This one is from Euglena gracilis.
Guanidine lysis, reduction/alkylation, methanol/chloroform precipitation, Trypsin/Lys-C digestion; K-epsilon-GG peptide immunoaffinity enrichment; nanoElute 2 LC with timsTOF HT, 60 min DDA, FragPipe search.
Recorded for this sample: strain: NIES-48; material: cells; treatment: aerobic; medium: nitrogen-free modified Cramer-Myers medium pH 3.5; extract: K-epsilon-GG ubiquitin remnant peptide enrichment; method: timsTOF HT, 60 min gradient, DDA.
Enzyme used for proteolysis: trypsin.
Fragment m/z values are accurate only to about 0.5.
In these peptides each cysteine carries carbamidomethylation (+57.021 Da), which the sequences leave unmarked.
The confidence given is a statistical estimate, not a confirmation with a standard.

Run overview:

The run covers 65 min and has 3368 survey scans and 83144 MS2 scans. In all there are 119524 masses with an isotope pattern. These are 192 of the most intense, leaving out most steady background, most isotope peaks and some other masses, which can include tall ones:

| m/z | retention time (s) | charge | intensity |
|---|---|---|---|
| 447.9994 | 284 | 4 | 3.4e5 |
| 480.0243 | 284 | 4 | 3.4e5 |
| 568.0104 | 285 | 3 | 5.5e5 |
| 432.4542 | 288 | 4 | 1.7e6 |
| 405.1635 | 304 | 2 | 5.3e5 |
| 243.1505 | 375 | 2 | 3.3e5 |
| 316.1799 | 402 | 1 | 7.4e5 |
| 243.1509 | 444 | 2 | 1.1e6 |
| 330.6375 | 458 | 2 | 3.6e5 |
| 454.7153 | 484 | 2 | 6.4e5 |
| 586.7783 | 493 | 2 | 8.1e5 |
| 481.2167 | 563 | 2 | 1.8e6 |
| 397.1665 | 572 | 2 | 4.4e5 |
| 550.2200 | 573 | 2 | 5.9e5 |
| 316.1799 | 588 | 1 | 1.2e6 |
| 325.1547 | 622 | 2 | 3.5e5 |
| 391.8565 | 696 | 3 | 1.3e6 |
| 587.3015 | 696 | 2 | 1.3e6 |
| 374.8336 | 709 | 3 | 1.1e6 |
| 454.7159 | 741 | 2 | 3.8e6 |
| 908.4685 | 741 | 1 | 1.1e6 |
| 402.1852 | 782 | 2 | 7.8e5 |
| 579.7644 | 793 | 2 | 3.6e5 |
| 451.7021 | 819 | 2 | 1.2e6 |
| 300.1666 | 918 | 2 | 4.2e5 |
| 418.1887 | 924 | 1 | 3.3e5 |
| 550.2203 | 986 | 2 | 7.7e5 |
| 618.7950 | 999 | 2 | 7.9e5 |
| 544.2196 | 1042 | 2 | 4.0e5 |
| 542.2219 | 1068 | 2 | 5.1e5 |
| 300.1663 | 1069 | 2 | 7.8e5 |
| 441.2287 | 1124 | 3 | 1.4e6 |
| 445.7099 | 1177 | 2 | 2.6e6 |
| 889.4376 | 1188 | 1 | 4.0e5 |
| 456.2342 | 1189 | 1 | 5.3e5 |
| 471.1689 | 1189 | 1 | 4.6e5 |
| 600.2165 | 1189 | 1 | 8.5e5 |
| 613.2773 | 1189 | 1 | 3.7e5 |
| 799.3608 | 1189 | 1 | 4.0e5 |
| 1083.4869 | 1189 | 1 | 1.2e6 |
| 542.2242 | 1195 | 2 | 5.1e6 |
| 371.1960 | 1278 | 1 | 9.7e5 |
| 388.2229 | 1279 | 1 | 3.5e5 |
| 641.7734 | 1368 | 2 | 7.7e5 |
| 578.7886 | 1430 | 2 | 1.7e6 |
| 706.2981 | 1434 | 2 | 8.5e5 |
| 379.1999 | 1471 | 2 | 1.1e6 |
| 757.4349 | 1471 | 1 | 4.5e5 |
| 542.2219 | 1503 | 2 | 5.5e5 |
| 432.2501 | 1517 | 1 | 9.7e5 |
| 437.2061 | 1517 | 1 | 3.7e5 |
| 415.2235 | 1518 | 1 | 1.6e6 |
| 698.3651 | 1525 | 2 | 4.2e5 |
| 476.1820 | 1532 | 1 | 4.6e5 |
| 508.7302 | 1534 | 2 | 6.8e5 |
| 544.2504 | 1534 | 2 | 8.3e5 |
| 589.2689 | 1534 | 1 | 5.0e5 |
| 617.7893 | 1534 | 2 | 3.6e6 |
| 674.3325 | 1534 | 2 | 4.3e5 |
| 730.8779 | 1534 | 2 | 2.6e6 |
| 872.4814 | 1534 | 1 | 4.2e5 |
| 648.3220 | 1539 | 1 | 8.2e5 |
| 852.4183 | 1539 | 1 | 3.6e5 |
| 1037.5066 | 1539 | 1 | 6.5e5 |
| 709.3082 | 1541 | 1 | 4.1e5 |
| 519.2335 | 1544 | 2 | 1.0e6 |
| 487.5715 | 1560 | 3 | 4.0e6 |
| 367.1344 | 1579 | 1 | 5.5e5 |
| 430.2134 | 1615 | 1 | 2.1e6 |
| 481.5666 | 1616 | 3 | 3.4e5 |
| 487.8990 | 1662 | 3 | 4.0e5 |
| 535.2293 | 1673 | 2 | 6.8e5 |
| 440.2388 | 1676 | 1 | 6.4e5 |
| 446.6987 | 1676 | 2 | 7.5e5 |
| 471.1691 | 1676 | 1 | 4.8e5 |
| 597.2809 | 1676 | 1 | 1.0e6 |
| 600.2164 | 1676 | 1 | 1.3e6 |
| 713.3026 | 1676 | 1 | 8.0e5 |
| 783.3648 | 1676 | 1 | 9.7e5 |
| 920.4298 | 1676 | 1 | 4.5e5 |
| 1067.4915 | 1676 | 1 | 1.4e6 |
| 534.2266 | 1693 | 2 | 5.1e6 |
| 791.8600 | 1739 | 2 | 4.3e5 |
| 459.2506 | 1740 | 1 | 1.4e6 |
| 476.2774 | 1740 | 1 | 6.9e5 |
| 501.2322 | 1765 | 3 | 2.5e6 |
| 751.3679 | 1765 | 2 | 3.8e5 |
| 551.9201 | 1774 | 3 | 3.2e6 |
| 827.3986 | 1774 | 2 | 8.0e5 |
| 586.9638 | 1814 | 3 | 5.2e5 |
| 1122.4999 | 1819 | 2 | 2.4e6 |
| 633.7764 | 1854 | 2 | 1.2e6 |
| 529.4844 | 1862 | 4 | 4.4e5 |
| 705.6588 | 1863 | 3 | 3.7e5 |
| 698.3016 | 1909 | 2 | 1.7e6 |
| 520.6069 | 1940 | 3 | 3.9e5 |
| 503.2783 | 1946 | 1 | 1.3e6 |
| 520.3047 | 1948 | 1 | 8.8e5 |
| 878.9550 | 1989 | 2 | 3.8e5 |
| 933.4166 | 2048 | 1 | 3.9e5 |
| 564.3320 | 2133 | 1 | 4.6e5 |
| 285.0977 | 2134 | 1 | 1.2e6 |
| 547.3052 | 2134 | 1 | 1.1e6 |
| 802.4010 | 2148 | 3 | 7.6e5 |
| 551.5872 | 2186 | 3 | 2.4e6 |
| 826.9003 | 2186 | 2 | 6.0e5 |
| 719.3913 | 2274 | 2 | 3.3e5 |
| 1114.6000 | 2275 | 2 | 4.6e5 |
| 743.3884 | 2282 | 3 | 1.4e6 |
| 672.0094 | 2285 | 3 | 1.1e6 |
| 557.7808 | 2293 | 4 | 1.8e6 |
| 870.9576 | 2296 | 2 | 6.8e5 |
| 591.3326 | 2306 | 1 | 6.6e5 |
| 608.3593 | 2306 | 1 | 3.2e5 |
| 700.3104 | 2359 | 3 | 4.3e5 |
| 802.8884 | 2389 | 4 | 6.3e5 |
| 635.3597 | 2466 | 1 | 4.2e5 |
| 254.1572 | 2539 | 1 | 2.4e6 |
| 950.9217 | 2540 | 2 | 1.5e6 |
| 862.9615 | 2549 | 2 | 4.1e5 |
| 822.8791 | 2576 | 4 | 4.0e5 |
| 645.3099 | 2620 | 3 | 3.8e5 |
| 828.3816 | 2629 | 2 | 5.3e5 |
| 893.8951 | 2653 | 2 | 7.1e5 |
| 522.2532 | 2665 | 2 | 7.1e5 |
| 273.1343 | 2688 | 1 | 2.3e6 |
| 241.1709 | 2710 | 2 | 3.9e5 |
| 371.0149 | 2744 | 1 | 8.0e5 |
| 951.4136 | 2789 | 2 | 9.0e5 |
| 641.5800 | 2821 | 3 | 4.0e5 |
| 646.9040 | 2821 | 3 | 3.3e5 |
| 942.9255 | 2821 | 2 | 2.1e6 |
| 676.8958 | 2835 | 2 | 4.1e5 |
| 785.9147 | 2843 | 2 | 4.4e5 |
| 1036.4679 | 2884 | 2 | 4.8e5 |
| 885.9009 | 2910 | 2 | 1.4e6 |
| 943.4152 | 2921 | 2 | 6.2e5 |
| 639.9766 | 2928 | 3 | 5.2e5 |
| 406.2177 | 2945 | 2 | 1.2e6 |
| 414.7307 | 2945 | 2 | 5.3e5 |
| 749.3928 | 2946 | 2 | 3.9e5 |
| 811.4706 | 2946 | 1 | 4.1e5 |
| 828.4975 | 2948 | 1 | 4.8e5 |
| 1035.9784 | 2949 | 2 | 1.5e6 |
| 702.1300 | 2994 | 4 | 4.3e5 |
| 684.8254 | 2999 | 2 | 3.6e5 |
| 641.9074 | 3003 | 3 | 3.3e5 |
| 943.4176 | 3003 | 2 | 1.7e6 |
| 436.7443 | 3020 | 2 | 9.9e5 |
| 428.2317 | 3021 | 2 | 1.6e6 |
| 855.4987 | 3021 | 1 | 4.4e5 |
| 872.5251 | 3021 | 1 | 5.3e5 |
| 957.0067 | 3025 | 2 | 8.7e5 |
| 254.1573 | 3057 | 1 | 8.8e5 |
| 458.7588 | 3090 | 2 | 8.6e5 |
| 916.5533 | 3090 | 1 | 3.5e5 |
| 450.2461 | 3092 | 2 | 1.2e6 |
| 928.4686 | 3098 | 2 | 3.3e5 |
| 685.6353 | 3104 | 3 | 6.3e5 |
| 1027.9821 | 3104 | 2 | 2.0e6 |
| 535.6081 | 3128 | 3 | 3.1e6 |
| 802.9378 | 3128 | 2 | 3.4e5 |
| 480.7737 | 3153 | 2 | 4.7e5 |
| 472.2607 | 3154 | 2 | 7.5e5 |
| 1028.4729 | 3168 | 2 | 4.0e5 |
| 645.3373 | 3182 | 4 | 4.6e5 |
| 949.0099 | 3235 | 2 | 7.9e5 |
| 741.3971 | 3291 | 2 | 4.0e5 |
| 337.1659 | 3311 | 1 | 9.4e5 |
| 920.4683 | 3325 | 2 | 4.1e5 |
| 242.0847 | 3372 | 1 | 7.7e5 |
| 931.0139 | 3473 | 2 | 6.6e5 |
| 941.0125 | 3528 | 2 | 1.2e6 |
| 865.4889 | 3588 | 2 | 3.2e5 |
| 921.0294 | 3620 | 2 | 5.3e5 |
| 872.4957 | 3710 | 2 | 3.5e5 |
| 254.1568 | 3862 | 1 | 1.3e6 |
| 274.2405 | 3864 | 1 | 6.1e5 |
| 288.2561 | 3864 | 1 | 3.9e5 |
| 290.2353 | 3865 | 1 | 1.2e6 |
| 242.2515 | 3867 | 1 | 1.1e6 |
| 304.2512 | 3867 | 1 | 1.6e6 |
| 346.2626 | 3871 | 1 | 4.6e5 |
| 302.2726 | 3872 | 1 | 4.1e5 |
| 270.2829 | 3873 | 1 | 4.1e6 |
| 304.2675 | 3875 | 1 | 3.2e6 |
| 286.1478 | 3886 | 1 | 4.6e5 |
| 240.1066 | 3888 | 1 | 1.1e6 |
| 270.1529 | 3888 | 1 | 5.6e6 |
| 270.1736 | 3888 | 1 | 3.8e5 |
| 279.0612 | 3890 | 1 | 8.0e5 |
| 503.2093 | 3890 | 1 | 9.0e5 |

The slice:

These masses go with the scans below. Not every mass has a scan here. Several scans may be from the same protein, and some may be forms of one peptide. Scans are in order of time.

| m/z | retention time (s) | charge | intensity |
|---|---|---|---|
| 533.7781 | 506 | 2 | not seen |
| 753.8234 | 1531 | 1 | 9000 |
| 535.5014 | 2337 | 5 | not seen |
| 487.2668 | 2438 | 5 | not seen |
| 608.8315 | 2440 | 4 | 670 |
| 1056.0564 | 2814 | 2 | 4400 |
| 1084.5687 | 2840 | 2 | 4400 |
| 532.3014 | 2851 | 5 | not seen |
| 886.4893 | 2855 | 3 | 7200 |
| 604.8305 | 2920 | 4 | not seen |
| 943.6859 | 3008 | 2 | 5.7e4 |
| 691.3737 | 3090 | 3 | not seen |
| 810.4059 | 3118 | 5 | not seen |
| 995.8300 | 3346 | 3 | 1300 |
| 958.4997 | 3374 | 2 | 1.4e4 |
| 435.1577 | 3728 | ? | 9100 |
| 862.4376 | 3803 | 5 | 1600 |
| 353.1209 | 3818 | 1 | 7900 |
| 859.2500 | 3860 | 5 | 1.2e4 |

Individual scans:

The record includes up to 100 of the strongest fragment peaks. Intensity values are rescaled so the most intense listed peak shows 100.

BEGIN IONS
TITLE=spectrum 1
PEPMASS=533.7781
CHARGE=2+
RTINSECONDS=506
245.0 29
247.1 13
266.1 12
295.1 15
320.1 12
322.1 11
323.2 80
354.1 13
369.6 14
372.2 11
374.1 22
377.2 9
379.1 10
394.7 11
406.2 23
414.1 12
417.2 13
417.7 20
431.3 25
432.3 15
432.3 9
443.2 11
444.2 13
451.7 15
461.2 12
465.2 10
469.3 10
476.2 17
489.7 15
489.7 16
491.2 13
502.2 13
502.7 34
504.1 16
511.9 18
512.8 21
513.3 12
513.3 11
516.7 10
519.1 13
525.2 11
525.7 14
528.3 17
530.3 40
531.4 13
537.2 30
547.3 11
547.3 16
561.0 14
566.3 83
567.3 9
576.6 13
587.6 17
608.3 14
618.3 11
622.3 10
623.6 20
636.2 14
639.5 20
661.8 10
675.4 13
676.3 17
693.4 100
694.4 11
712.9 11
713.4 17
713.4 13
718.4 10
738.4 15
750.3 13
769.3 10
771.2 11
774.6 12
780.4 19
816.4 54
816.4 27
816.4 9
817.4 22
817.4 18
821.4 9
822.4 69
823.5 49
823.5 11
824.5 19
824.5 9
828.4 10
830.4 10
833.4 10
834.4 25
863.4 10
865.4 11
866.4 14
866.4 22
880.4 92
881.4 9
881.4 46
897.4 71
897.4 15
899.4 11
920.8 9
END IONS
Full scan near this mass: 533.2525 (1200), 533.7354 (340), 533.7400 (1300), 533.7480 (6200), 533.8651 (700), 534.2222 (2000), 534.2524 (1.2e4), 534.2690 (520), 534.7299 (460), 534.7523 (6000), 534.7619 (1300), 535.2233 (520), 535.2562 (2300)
Interpretation: DEEYVGKVK, 99%
Protein: Chloroplast light-harvesting protein CP29 Lhcb4 (A4QPH7, Euglena gracilis)
Fragment ions:
m/z 693.4: y6+
m/z 822.4: y7+
m/z 530.3: y5+
m/z 537.2: b4+
m/z 245.0: b2+
m/z 431.3: y4+
m/z 374.1: b3+
m/z 636.2: b5+
m/z 531.4: y5+ isotope
m/z 519.1: b4-H2O+
m/z 694.4: y6+ isotope
m/z 821.4: b7+

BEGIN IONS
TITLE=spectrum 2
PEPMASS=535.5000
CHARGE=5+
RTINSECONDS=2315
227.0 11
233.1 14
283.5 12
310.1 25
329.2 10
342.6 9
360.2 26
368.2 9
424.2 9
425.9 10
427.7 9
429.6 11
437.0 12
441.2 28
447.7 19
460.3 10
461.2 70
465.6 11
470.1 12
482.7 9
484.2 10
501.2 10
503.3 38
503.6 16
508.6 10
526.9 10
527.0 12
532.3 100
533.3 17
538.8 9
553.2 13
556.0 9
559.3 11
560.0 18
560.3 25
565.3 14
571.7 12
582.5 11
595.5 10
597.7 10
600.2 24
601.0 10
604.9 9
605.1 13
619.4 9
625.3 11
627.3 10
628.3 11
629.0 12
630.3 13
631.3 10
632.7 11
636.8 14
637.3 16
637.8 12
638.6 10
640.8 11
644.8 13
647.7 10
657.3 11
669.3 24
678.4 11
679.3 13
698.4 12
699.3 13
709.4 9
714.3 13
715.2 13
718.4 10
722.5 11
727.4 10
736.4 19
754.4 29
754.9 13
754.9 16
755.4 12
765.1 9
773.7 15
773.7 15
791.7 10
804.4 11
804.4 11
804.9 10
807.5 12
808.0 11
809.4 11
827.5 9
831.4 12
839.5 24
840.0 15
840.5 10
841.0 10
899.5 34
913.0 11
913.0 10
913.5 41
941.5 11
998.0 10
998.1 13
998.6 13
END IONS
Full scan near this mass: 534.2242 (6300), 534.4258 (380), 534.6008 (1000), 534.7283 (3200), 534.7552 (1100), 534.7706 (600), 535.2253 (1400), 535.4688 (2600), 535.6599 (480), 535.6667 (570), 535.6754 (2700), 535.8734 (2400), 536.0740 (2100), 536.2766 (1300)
Interpretation: LKEAEIKHARLAM[+15.9949]VAFLGFATAAAK, 99%
Protein: Chloroplast light-harvesting protein CP29 Lhcb4 (A4QPH7, Euglena gracilis)
Fragment ions:
m/z 532.3: y6+
m/z 461.2: y5+
m/z 913.5: b16++
m/z 503.3: b13+++
m/z 754.4: b13++
m/z 360.2: y4+
m/z 839.5: b15++
m/z 736.4: y8+
m/z 533.3: y6+ isotope
m/z 679.3: y7+
m/z 998.1: b18++
m/z 657.3: y13++
m/z 827.5: y16++

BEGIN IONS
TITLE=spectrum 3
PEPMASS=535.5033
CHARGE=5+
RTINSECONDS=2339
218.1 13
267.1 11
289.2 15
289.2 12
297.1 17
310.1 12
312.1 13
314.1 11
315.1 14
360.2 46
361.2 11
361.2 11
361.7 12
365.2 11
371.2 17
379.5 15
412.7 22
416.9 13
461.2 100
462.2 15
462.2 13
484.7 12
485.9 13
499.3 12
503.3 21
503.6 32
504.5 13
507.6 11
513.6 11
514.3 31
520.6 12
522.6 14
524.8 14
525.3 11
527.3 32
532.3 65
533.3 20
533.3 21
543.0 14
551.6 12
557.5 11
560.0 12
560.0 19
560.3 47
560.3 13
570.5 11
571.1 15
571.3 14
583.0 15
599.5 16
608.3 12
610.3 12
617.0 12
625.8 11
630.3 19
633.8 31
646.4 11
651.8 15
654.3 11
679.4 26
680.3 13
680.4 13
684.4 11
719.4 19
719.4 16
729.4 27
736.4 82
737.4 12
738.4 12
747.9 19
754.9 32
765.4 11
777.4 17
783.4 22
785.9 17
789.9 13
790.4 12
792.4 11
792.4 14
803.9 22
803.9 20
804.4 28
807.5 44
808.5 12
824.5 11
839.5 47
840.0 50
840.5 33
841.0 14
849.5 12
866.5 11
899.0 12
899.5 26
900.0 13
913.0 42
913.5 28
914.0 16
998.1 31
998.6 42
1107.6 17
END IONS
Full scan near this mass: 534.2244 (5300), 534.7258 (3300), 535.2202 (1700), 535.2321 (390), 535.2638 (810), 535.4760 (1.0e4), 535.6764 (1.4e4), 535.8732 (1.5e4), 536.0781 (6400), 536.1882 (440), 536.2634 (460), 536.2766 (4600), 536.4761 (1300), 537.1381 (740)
Same precursor as scan 2 and at about the same time. Shared peaks include that scan's b13+++, b15++, b18++, y4+, y5+, y6+, y7+ and y8+.
Interpretation: LKEAEIKHARLAM[+15.9949]VAFLGFATAAAK, 99%
Protein: Chloroplast light-harvesting protein CP29 Lhcb4 (A4QPH7, Euglena gracilis)
Fragment ions:
m/z 461.2: y5+
m/z 736.4: y8+
m/z 532.3: y6+
m/z 840.0: b15++
m/z 560.3: b15+++
m/z 360.2: y4+
m/z 913.0: b16++
m/z 998.6: b18++
m/z 754.9: b13++
m/z 503.6: b13+++
m/z 514.3: y6-H2O+
m/z 679.4: y7+
m/z 803.9: b14++
m/z 533.3: y6+ isotope
m/z 719.4: y8-NH3+
m/z 371.2: b3+
m/z 462.2: y5+ isotope
m/z 289.2: y3+
m/z 571.3: b5+
m/z 680.3: y7+ isotope
m/z 218.1: y2+
m/z 849.5: y9+
m/z 737.4: y8+ isotope
m/z 361.2: y4+ isotope
m/z 684.4: b6+

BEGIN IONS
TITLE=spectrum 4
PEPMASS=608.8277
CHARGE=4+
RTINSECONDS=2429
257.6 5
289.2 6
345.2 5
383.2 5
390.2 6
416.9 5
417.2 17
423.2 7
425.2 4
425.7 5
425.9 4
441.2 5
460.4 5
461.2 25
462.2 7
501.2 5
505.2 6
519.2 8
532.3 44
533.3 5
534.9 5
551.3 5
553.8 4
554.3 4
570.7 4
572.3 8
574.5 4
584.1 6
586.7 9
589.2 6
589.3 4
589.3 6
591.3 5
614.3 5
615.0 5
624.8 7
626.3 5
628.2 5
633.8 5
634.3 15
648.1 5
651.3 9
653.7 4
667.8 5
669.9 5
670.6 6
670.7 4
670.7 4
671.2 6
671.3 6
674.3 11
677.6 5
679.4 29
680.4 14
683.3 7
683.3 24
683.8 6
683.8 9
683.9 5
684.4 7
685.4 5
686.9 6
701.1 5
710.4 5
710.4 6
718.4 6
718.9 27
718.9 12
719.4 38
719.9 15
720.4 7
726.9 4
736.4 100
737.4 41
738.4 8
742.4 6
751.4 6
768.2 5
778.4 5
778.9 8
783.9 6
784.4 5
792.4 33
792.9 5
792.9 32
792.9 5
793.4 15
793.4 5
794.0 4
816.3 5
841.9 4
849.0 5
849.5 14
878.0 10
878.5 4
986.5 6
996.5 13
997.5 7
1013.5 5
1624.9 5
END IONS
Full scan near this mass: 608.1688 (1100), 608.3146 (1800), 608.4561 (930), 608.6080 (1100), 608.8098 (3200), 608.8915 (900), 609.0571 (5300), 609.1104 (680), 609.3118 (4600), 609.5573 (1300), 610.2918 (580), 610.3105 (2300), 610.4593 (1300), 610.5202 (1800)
Against scan 2, the neutral mass is about 241.18 Da lighter. The peaks in common include scan 2's y5+, y6+, y7+ and y8+. Shifted by that mass, divided by the ion's charge: scan 2's b13++ to 633.8 (b11++ here), b15++ to 718.9 (b13++ here), b18++ to 878.0 (b16++ here).
Interpretation: EAEIKHARLAM[+15.9949]VAFLGFATAAAK, 99%
Protein: Chloroplast light-harvesting protein CP29 Lhcb4 (A4QPH7, Euglena gracilis)
Fragment ions:
m/z 736.4: y8+
m/z 532.3: y6+
m/z 737.4: y8+ isotope
m/z 792.4: b14++
m/z 679.4: y7+
m/z 718.9: b13++
m/z 461.2: y5+
m/z 683.3: b12++
m/z 417.2: b11-H2O+++ or b11-NH3+++
m/z 849.5: y9+
m/z 996.5: y10+
m/z 674.3: b12-H2O++
m/z 878.0: b16++
m/z 997.5: y10+ isotope
m/z 462.2: y5+ isotope
m/z 289.2: y3+
m/z 718.4: y8-H2O+
m/z 390.2: b7++
m/z 633.8: b11++
m/z 533.3: y6+ isotope
m/z 849.0: b15++
m/z 554.3: b5-NH3+

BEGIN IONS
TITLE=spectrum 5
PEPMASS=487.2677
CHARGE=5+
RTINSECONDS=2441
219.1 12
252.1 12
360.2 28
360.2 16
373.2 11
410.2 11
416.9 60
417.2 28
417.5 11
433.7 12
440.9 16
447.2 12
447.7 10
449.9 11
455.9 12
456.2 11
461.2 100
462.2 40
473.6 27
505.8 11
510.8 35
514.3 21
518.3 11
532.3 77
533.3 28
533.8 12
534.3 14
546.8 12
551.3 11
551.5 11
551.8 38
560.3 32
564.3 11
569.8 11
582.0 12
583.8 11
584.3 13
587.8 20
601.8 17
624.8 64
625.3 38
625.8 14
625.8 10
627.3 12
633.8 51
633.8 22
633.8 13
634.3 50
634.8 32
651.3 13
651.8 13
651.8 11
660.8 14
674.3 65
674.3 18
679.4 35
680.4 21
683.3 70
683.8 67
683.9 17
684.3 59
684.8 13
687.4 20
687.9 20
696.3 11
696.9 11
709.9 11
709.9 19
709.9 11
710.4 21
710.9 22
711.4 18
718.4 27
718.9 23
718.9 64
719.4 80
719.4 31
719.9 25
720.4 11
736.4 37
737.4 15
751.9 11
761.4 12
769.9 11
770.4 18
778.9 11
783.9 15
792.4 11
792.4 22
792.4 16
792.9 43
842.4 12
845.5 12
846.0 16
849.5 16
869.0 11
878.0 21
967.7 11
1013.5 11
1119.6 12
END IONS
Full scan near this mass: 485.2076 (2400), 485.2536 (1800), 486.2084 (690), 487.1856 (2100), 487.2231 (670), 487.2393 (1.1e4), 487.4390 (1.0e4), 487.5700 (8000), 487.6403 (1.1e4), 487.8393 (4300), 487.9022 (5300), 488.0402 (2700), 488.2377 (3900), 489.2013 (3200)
The same neutral mass as scan 4, in a different charge state and at about the same time. Recurring here: scan 4's b12++, b13++, b14++, y5+, y6+, y7+, y8+ and y9+.
Interpretation: EAEIKHARLAM[+15.9949]VAFLGFATAAAK, 99%
Protein: Chloroplast light-harvesting protein CP29 Lhcb4 (A4QPH7, Euglena gracilis)
Fragment ions:
m/z 461.2: y5+
m/z 532.3: y6+
m/z 683.3: b12++
m/z 674.3: b12-H2O++
m/z 624.8: b11-H2O++
m/z 718.9: b13++
m/z 633.8: b11++
m/z 792.9: b14++
m/z 462.2: y5+ isotope
m/z 736.4: y8+
m/z 679.4: y7+
m/z 560.3: b10++
m/z 533.3: y6+ isotope
m/z 360.2: y4+
m/z 718.4: y8-H2O+
m/z 514.3: y6-H2O+
m/z 849.5: y9+
m/z 737.4: y8+ isotope
m/z 761.4: b7-H2O+
m/z 1119.6: b10+
m/z 583.8: y12++

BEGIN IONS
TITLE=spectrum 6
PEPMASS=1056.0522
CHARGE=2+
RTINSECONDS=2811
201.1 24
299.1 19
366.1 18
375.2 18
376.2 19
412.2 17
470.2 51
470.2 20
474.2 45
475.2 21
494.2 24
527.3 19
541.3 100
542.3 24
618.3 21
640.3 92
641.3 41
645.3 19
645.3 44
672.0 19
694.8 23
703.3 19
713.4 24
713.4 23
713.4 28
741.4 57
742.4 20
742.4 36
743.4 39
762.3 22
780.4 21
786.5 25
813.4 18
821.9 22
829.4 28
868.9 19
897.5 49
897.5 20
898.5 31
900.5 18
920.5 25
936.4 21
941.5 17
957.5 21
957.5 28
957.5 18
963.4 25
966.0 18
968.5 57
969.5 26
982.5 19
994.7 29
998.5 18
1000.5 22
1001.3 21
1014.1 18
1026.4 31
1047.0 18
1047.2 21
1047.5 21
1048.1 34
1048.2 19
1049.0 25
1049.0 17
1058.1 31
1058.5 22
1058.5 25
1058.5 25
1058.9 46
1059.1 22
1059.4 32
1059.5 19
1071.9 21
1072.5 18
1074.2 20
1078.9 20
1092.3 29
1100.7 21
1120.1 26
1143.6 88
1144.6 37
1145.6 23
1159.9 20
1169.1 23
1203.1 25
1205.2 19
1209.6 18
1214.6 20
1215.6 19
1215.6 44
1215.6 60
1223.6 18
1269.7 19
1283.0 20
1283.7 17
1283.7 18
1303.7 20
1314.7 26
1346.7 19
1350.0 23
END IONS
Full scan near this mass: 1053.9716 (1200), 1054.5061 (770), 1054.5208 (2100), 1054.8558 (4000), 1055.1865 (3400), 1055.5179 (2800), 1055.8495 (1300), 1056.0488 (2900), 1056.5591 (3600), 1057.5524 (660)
Interpretation: ALVGEAVTGVAWQNAGLVEAR, 99%
Protein: Chloroplast light-harvesting protein CP29 Lhcb4 (A4QPH7, Euglena gracilis)
Fragment ions:
m/z 541.3: b6+
m/z 640.3: b7+
m/z 1143.6: y10+
m/z 741.4: b8+
m/z 968.5: b11+
m/z 470.2: b5+
m/z 897.5: b10+
m/z 474.2: y4+
m/z 641.3: b7+ isotope
m/z 1144.6: y10+ isotope
m/z 713.4: a8+
m/z 957.5: y9+
m/z 829.4: y8+
m/z 969.5: b11+ isotope
m/z 542.3: b6+ isotope
m/z 1047.2: p-H2O++
m/z 780.4: b9-H2O+
m/z 742.4: b8+ isotope
m/z 1214.6: y11+
m/z 1215.6: y11+ isotope
m/z 375.2: y3+

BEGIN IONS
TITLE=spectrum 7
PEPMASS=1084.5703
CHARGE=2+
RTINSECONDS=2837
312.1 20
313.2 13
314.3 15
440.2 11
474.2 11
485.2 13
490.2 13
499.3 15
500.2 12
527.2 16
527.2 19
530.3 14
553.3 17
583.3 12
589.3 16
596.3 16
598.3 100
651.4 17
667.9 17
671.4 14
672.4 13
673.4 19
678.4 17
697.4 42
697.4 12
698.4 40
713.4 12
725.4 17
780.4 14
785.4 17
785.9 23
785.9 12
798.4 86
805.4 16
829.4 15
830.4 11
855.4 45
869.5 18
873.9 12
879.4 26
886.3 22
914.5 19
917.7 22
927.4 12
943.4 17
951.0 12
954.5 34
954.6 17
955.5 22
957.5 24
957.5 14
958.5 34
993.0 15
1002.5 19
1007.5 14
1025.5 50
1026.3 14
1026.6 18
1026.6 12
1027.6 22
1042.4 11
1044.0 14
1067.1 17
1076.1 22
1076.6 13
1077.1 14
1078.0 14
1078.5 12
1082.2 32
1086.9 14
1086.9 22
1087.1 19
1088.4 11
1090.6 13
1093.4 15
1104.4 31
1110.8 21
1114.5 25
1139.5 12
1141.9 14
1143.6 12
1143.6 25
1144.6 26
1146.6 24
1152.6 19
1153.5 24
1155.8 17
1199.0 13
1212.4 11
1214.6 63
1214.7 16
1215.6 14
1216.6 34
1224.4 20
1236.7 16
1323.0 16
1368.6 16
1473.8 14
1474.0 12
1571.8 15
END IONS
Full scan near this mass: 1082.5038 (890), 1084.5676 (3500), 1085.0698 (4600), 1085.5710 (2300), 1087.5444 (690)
Against scan 6, this peptide measures about 57.04 Da heavier. Recurring here: scan 6's y4+, y8+, y9+, y10+ and y11+. Moved by the same mass: that scan's b5+ to 527.2 (b6+ here), b6+ to 598.3 (b7+ here), b7+ to 697.4 (b8+ here), b8+ to 798.4 (b9+ here), b10+ to 954.5 (b11+ here).
Interpretation: GALVGEAVTGVAWQNAGLVEAR, 99%
Protein: Chloroplast light-harvesting protein CP29 Lhcb4 (A4QPH7, Euglena gracilis)
Fragment ions:
m/z 598.3: b7+
m/z 798.4: b9+
m/z 1214.6: y11+
m/z 1025.5: b12+
m/z 855.4: b10+
m/z 697.4: b8+
m/z 954.5: b11+
m/z 1143.6: y10+
m/z 957.5: y9+
m/z 785.9: y15++
m/z 527.2: b6+
m/z 914.5: y18++
m/z 499.3: a6+
m/z 829.4: y8+
m/z 1007.5: b12-H2O+
m/z 780.4: b9-H2O+
m/z 474.2: y4+

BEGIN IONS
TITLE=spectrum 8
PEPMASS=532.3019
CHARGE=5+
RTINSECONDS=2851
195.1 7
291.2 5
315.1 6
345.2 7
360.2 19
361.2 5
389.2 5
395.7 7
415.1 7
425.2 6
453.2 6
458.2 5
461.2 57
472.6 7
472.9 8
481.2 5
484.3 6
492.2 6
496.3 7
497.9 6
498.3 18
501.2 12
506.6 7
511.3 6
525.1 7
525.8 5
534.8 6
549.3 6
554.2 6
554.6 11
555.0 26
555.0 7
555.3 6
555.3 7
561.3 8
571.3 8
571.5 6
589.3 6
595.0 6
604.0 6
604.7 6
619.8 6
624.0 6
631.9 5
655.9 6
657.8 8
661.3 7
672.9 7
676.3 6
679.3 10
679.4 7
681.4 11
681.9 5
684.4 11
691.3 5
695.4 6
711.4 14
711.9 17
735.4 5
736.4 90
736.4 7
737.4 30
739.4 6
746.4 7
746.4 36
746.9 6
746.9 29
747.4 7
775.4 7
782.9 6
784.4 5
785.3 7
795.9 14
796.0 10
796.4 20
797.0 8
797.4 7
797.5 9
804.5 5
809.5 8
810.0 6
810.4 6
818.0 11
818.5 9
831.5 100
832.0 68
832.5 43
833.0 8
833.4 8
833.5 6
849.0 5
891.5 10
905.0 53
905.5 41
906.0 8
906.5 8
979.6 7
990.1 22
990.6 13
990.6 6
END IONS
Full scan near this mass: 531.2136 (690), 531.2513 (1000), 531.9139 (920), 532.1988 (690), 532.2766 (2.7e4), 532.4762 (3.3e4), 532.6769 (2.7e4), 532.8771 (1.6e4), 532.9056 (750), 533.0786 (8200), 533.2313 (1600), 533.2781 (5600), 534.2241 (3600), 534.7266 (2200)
Compared with scan 2, the neutral mass is about 15.99 Da lighter. Recurring here: scan 2's y4+, y5+, y7+ and y8+. Shifted by that mass, divided by the ion's charge: that scan's b13++ to 746.4, b13+++ to 498.3, b15++ to 831.5, b18++ to 990.1.
Interpretation: LKEAEIKHARLAMVAFLGFATAAAK, 99%
Protein: Chloroplast light-harvesting protein CP29 Lhcb4 (A4QPH7, Euglena gracilis)
Fragment ions:
m/z 831.5: b15++
m/z 736.4: y8+
m/z 461.2: y5+
m/z 905.0: b16++
m/z 746.4: b13++
m/z 555.0: b15+++
m/z 990.1: b18++
m/z 796.4: b14++
m/z 360.2: y4+
m/z 498.3: b13+++
m/z 684.4: b6+
m/z 681.4: b12++
m/z 679.3: y7+
m/z 571.3: b5+
m/z 661.3: y7-H2O+
m/z 361.2: y4+ isotope

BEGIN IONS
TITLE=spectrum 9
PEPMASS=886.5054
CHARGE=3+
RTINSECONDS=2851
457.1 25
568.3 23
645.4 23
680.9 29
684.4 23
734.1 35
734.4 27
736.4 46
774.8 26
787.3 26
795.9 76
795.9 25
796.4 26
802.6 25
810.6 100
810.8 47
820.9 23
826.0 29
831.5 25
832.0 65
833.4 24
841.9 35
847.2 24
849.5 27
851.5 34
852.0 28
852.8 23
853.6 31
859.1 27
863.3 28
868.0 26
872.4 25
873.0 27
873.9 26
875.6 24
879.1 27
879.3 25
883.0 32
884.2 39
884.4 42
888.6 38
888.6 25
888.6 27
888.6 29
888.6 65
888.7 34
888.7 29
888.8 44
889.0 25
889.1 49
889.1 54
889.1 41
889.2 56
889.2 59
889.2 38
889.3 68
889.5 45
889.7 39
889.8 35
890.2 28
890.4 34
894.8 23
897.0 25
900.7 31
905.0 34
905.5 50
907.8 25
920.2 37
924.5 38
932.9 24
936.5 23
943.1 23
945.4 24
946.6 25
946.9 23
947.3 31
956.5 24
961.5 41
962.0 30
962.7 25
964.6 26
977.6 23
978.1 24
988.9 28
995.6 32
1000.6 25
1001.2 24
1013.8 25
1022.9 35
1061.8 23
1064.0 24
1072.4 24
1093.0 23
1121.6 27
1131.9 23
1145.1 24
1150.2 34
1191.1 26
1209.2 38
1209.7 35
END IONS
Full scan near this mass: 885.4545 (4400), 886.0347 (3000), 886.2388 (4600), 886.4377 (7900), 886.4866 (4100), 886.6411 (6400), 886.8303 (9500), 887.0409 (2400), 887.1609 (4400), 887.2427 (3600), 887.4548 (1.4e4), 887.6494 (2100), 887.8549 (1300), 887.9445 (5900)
Same neutral mass as scan 8, in a different charge state and at about the same time. Recurring here: that scan's b6+, b12++ and y8+.
Interpretation: LKEAEIKHARLAMVAFLGFATAAAK, 90%
Protein: Chloroplast light-harvesting protein CP29 Lhcb4 (A4QPH7, Euglena gracilis)
Fragment ions:
m/z 795.9: b14++
m/z 905.5: b16++
m/z 736.4: y8+
m/z 961.5: b17++
m/z 1209.2: y23++
m/z 680.9: b12++
m/z 849.5: y9+
m/z 831.5: b15++ or y9-H2O+
m/z 645.4: b11++
m/z 684.4: b6+

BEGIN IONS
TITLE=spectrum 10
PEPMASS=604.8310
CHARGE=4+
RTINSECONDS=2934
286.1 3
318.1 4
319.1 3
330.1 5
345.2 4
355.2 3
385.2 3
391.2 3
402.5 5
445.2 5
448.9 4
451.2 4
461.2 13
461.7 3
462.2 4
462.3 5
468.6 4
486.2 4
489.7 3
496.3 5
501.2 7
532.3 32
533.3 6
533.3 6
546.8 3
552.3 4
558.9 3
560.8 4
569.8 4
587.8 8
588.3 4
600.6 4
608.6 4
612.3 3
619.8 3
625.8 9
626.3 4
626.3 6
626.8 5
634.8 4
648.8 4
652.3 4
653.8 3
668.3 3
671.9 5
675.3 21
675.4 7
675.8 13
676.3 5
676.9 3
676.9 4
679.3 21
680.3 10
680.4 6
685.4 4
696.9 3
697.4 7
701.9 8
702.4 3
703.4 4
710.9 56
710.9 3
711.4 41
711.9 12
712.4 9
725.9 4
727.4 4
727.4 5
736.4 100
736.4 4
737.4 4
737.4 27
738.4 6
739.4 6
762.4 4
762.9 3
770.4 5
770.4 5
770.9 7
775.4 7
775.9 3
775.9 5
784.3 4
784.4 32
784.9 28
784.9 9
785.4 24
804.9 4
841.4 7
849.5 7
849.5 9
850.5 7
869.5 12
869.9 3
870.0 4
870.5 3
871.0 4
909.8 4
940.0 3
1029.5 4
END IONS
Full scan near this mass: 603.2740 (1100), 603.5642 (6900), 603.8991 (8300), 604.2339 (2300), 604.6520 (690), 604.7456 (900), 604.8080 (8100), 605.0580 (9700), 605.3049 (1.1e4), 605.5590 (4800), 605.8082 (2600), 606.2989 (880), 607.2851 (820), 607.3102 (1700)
Relative to scan 4, this peptide measures about 15.99 Da lighter. Shared peaks include that scan's y5+, y6+, y7+, y8+ and y9+. Shifted by that mass, divided by the ion's charge: scan 4's b11++ to 625.8, b12++ to 675.3, b13++ to 710.9, b14++ to 784.4.
Interpretation: EAEIKHARLAMVAFLGFATAAAK, 99%
Protein: Chloroplast light-harvesting protein CP29 Lhcb4 (A4QPH7, Euglena gracilis)
Fragment ions:
m/z 736.4: y8+
m/z 710.9: b13++
m/z 532.3: y6+
m/z 784.4: b14++
m/z 675.3: b12++
m/z 679.3: y7+
m/z 461.2: y5+
m/z 869.5: b16++
m/z 680.3: y7+ isotope
m/z 625.8: b11++
m/z 849.5: y9+
m/z 533.3: y6+ isotope
m/z 330.1: b3+

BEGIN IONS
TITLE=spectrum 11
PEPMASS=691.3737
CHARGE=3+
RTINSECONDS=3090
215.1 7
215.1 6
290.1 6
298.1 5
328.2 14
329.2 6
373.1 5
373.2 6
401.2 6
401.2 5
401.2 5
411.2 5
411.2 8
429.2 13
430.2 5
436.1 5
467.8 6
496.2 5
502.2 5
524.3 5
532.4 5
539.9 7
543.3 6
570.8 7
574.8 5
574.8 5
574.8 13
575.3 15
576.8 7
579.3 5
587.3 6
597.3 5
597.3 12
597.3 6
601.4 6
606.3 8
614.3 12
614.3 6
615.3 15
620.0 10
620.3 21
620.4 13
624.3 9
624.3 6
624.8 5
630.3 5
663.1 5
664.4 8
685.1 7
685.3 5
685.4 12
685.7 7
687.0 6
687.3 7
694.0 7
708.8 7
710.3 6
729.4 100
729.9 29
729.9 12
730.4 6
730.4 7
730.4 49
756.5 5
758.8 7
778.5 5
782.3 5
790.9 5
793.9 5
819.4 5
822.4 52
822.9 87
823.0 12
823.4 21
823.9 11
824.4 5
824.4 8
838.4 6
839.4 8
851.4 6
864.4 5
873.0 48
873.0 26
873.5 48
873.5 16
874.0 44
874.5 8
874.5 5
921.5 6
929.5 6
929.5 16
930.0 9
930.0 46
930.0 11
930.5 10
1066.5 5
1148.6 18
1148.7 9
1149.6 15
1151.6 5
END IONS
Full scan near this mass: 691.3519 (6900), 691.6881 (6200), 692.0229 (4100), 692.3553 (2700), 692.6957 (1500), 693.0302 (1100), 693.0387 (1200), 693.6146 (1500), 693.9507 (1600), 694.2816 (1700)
Interpretation: DVLTGEPLVPWSSAFGLKR, 99%
Protein: Chloroplast light-harvesting protein CP29 Lhcb4 (A4QPH7, Euglena gracilis)
Fragment ions:
m/z 729.4: y13++
m/z 822.9: y15++
m/z 873.5: y16++
m/z 930.0: y17++
m/z 620.3: y5+
m/z 1148.6: y10+
m/z 615.3: b6+
m/z 575.3: y10++
m/z 328.2: b3+
m/z 429.2: b4+
m/z 597.3: b6-H2O+
m/z 685.4: p-H2O+++
m/z 620.0: y17+++
m/z 624.3: y11++
m/z 215.1: b2+
m/z 778.5: y7+
m/z 430.2: b4+ isotope
m/z 793.9: y14++

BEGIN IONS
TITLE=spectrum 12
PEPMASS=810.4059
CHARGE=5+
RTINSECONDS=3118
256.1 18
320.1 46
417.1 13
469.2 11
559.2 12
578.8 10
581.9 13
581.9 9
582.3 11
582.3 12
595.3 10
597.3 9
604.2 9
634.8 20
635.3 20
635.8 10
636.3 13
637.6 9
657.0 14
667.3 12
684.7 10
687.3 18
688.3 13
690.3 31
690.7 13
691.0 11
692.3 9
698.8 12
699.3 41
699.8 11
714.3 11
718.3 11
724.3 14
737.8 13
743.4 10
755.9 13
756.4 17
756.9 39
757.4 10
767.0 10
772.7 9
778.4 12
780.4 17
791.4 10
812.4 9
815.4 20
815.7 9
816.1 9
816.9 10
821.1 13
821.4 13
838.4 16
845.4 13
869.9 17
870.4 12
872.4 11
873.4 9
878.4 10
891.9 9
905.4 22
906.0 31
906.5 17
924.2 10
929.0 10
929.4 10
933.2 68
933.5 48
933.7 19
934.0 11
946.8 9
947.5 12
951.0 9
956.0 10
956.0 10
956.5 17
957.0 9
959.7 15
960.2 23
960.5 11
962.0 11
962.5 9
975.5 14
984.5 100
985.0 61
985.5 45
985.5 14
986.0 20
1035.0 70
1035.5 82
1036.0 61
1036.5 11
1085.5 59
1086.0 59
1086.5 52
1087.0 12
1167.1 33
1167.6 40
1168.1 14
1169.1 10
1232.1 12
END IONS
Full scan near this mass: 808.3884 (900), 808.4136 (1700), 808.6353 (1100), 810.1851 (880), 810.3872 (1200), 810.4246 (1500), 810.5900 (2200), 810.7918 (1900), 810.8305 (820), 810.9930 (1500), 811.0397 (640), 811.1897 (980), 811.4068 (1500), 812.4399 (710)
Interpretation: GFDPWGFAKPEELLQYTTGTADITLSKNKDEEYVGK, 90%
Protein: Chloroplast light-harvesting protein CP29 Lhcb4 (A4QPH7, Euglena gracilis)
Fragment ions:
m/z 984.5: y18++
m/z 1035.5: y19++
m/z 1085.5: y20++
m/z 320.1: b3+
m/z 1167.6: y21++
m/z 690.3: y19+++
m/z 724.3: y6+
m/z 417.1: b4+
m/z 821.4: y7-H2O+ or y22+++
m/z 878.4: b8+
m/z 595.3: y5+

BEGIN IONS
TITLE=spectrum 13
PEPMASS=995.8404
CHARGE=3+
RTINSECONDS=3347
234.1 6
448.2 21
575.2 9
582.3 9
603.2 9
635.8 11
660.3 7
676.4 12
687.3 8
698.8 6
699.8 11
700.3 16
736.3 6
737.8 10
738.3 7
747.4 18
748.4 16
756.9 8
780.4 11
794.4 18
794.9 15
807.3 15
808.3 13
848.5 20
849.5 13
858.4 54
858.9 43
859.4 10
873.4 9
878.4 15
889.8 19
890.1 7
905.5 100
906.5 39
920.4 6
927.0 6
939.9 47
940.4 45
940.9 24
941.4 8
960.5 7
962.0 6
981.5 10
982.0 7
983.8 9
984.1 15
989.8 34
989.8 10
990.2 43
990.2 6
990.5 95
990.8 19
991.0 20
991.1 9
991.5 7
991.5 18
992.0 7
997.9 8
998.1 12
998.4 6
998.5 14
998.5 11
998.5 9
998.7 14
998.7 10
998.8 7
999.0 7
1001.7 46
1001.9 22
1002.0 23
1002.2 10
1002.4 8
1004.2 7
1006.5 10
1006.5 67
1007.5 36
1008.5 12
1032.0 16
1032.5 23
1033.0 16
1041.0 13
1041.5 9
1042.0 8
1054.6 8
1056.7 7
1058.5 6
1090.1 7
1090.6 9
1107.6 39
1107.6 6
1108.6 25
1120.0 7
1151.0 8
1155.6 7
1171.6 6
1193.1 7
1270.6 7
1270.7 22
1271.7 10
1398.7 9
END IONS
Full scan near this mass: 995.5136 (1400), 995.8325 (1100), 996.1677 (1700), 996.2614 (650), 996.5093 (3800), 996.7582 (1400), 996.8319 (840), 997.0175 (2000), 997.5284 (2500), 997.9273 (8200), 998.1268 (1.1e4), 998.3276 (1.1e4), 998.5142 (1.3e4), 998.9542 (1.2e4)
Interpretation: GFDPWGFAKPEELLQYTTGTADITLSK, 99%
Protein: Chloroplast light-harvesting protein CP29 Lhcb4 (A4QPH7, Euglena gracilis)
Fragment ions:
m/z 905.5: y9+
m/z 990.5: y18++ or b17++
m/z 1006.5: y10+
m/z 858.4: b15++
m/z 939.9: b16++
m/z 990.2: p-H2O+++
m/z 906.5: y9+ isotope
m/z 1107.6: y11+
m/z 1007.5: y10+ isotope
m/z 1270.7: y12+
m/z 448.2: y4+
m/z 848.5: y8+
m/z 889.8: y24+++
m/z 747.4: y7+
m/z 794.4: b14++
m/z 700.3: y13++
m/z 1032.0: b18-H2O++
m/z 807.3: b7+
m/z 878.4: b8+
m/z 1041.0: b18++
m/z 849.5: y8+ isotope
m/z 676.4: y6+
m/z 635.8: y12++
m/z 1271.7: y12+ isotope
m/z 981.5: b17-H2O++ or y18-H2O++
m/z 737.8: b13++
m/z 1398.7: y13+
m/z 603.2: b5+
m/z 575.2: a5+
m/z 756.9: y14++
m/z 1054.6: y19++
m/z 1120.0: b20++
m/z 1155.6: b21++
m/z 1090.1: y20++
m/z 660.3: b6+
m/z 234.1: y2+

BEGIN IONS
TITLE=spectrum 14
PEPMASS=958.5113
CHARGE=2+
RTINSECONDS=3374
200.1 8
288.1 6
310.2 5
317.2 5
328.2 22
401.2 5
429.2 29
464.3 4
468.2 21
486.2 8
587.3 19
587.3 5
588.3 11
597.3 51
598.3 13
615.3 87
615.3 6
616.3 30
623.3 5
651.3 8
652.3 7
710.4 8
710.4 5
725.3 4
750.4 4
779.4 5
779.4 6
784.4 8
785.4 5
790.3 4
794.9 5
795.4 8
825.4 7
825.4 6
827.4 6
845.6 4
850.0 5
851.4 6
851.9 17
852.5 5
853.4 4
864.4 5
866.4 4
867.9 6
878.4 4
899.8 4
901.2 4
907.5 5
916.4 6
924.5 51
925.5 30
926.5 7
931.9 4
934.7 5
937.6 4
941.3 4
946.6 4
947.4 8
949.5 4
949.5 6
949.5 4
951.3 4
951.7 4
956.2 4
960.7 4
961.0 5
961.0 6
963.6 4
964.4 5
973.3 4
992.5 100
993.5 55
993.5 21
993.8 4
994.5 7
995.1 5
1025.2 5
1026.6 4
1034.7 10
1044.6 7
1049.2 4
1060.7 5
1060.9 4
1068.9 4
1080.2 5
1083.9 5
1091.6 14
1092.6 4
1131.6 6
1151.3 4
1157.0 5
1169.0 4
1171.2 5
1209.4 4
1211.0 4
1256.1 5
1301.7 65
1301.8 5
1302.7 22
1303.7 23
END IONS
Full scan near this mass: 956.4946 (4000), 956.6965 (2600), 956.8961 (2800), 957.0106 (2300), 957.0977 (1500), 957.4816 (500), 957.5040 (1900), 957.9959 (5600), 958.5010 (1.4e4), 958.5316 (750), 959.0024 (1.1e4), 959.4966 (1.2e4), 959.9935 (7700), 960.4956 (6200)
Against scan 11, this peptide measures about 156.09 Da lighter. Shared peaks include scan 11's b3+, b4+ and b6+. Shifted by that mass, divided by the ion's charge: that scan's y5+ to 464.3 (y4+ here), y10+ to 992.5 (y9+ here), y17++ to 851.9 (y16++ here).
Interpretation: DVLTGEPLVPWSSAFGLK, 99%
Protein: Chloroplast light-harvesting protein CP29 Lhcb4 (A4QPH7, Euglena gracilis)
Fragment ions:
m/z 992.5: y9+
m/z 615.3: b6+
m/z 1301.7: y12+
m/z 993.5: y9+ isotope
m/z 597.3: b6-H2O+
m/z 924.5: b9+
m/z 925.5: b9+ isotope
m/z 429.2: b4+
m/z 328.2: b3+
m/z 468.2: b5-H2O+
m/z 587.3: a6+
m/z 851.9: y16++
m/z 1091.6: y10+
m/z 598.3: b6-H2O+ isotope
m/z 486.2: b5+
m/z 825.4: b8+
m/z 317.2: y3+
m/z 401.2: a4+
m/z 310.2: b3-H2O+
m/z 1092.6: y10+ isotope
m/z 464.3: y4+
m/z 878.4: y8-NH3+

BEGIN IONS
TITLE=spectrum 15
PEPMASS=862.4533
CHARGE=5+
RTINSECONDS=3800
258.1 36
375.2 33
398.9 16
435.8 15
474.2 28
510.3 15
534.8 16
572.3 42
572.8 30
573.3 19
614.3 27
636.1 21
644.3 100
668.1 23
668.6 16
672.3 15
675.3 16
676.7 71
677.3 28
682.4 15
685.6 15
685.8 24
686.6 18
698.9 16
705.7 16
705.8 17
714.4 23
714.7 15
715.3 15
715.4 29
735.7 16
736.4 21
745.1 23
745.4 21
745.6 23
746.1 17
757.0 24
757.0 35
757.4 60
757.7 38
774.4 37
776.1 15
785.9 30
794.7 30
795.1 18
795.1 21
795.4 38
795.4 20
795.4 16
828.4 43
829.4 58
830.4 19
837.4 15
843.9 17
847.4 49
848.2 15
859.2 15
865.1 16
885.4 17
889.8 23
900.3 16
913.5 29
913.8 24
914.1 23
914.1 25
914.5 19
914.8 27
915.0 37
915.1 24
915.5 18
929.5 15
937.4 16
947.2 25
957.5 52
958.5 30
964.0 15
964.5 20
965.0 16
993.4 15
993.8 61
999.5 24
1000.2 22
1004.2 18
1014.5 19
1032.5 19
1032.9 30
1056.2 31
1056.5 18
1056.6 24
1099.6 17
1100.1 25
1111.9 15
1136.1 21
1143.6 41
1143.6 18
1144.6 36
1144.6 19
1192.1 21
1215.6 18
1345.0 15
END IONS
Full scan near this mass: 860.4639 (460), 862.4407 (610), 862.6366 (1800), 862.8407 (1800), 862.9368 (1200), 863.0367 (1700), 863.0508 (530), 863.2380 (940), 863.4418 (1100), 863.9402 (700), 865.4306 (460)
Relative to scan 7, the neutral mass is about 2140.10 Da heavier. The peaks in common include that scan's y4+, y8+, y9+, y10+ and y15++.
Interpretation: LRECELIHGRWAM[+15.9949]LFVLGALVGEAVTGVAWQNAGLVEAR, 98%
Protein: Chloroplast light-harvesting protein CP29 Lhcb4 (A4QPH7, Euglena gracilis)
Fragment ions:
m/z 644.3: y6+
m/z 757.4: b19+++
m/z 829.4: y8+
m/z 957.5: y9+
m/z 572.3: y10++
m/z 1143.6: y10+
m/z 375.2: y3+
m/z 1056.2: y21++
m/z 785.9: y15++
m/z 794.7: b20+++
m/z 958.5: y9+ isotope
m/z 715.4: y7+
m/z 474.2: y4+
m/z 1192.1: b20++
m/z 736.4: y14++
m/z 1014.5: b16++
m/z 830.4: y8+ isotope
m/z 1099.6: b18++
m/z 965.0: b15++
m/z 964.0: y19++

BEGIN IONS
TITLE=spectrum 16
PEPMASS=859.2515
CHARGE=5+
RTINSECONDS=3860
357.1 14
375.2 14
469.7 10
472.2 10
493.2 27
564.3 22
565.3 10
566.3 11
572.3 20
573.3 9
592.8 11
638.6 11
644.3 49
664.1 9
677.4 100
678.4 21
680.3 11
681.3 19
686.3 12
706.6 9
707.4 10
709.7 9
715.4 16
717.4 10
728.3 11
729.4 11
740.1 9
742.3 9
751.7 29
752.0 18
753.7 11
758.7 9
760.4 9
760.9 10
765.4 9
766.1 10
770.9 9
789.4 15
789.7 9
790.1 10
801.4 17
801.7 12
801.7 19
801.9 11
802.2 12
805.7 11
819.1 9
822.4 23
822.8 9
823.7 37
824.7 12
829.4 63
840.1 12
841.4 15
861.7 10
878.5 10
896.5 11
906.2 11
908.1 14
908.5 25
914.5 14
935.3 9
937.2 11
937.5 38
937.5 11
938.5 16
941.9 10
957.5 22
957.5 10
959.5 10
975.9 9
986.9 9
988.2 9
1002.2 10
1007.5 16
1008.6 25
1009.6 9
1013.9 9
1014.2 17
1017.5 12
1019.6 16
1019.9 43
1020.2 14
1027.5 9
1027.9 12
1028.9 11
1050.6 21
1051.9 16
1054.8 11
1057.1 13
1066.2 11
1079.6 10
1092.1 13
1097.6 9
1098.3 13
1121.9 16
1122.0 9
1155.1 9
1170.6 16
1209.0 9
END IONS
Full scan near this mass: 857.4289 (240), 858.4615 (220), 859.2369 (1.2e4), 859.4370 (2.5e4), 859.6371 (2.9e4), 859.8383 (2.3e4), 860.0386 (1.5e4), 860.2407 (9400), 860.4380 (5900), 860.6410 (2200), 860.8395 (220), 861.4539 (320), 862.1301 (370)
Relative to scan 15, the neutral mass is about 16.01 Da lighter. The peaks in common include scan 15's y3+, y6+, y7+, y8+ and y9+.
Interpretation: LRECELIHGRWAMLFVLGALVGEAVTGVAWQNAGLVEAR, 90%
Protein: Chloroplast light-harvesting protein CP29 Lhcb4 (A4QPH7, Euglena gracilis)
Fragment ions:
m/z 829.4: y8+
m/z 644.3: y6+
m/z 957.5: y9+
m/z 801.4: b6+
m/z 715.4: y7+
m/z 357.1: y3-H2O+
m/z 375.2: y3+
m/z 914.5: b7+
m/z 896.5: b7-H2O+

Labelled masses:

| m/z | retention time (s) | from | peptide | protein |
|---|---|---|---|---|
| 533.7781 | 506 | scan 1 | DEEYVGKVK | Chloroplast light-harvesting protein CP29 Lhcb4 (A4QPH7) |
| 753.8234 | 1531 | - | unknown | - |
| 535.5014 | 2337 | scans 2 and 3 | LKEAEIKHARLAM[+15.9949]VAFLGFATAAAK | Chloroplast light-harvesting protein CP29 Lhcb4 (A4QPH7) |
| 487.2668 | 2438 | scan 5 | EAEIKHARLAM[+15.9949]VAFLGFATAAAK | Chloroplast light-harvesting protein CP29 Lhcb4 (A4QPH7) |
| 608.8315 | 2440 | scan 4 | EAEIKHARLAM[+15.9949]VAFLGFATAAAK | Chloroplast light-harvesting protein CP29 Lhcb4 (A4QPH7) |
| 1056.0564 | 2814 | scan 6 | ALVGEAVTGVAWQNAGLVEAR | Chloroplast light-harvesting protein CP29 Lhcb4 (A4QPH7) |
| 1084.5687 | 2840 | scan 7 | GALVGEAVTGVAWQNAGLVEAR | Chloroplast light-harvesting protein CP29 Lhcb4 (A4QPH7) |
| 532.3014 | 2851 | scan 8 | LKEAEIKHARLAMVAFLGFATAAAK | Chloroplast light-harvesting protein CP29 Lhcb4 (A4QPH7) |
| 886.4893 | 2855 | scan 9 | LKEAEIKHARLAMVAFLGFATAAAK | Chloroplast light-harvesting protein CP29 Lhcb4 (A4QPH7) |
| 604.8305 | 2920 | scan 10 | EAEIKHARLAMVAFLGFATAAAK | Chloroplast light-harvesting protein CP29 Lhcb4 (A4QPH7) |
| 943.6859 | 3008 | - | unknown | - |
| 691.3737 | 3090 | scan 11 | DVLTGEPLVPWSSAFGLKR | Chloroplast light-harvesting protein CP29 Lhcb4 (A4QPH7) |
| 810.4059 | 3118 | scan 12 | GFDPWGFAKPEELLQYTTGTADITLSKNKDEEYVGK | Chloroplast light-harvesting protein CP29 Lhcb4 (A4QPH7) |
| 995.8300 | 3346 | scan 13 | GFDPWGFAKPEELLQYTTGTADITLSK | Chloroplast light-harvesting protein CP29 Lhcb4 (A4QPH7) |
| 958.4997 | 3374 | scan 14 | DVLTGEPLVPWSSAFGLK | Chloroplast light-harvesting protein CP29 Lhcb4 (A4QPH7) |
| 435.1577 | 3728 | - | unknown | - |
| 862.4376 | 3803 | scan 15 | LRECELIHGRWAM[+15.9949]LFVLGALVGEAVTGVAWQNAGLVEAR | Chloroplast light-harvesting protein CP29 Lhcb4 (A4QPH7) |
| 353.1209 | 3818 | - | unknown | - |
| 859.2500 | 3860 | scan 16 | LRECELIHGRWAMLFVLGALVGEAVTGVAWQNAGLVEAR | Chloroplast light-harvesting protein CP29 Lhcb4 (A4QPH7) |

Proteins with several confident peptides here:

- Scans 1, 2, 3, 4, 5, 6, 7, 8, 9, 10, 11, 12, 13, 14, 15 and 16: 10 peptides of Chloroplast light-harvesting protein CP29 Lhcb4 (A4QPH7, Euglena gracilis). These scans cover residues 59-96, 100-157 and 221-245 of its 263 residues.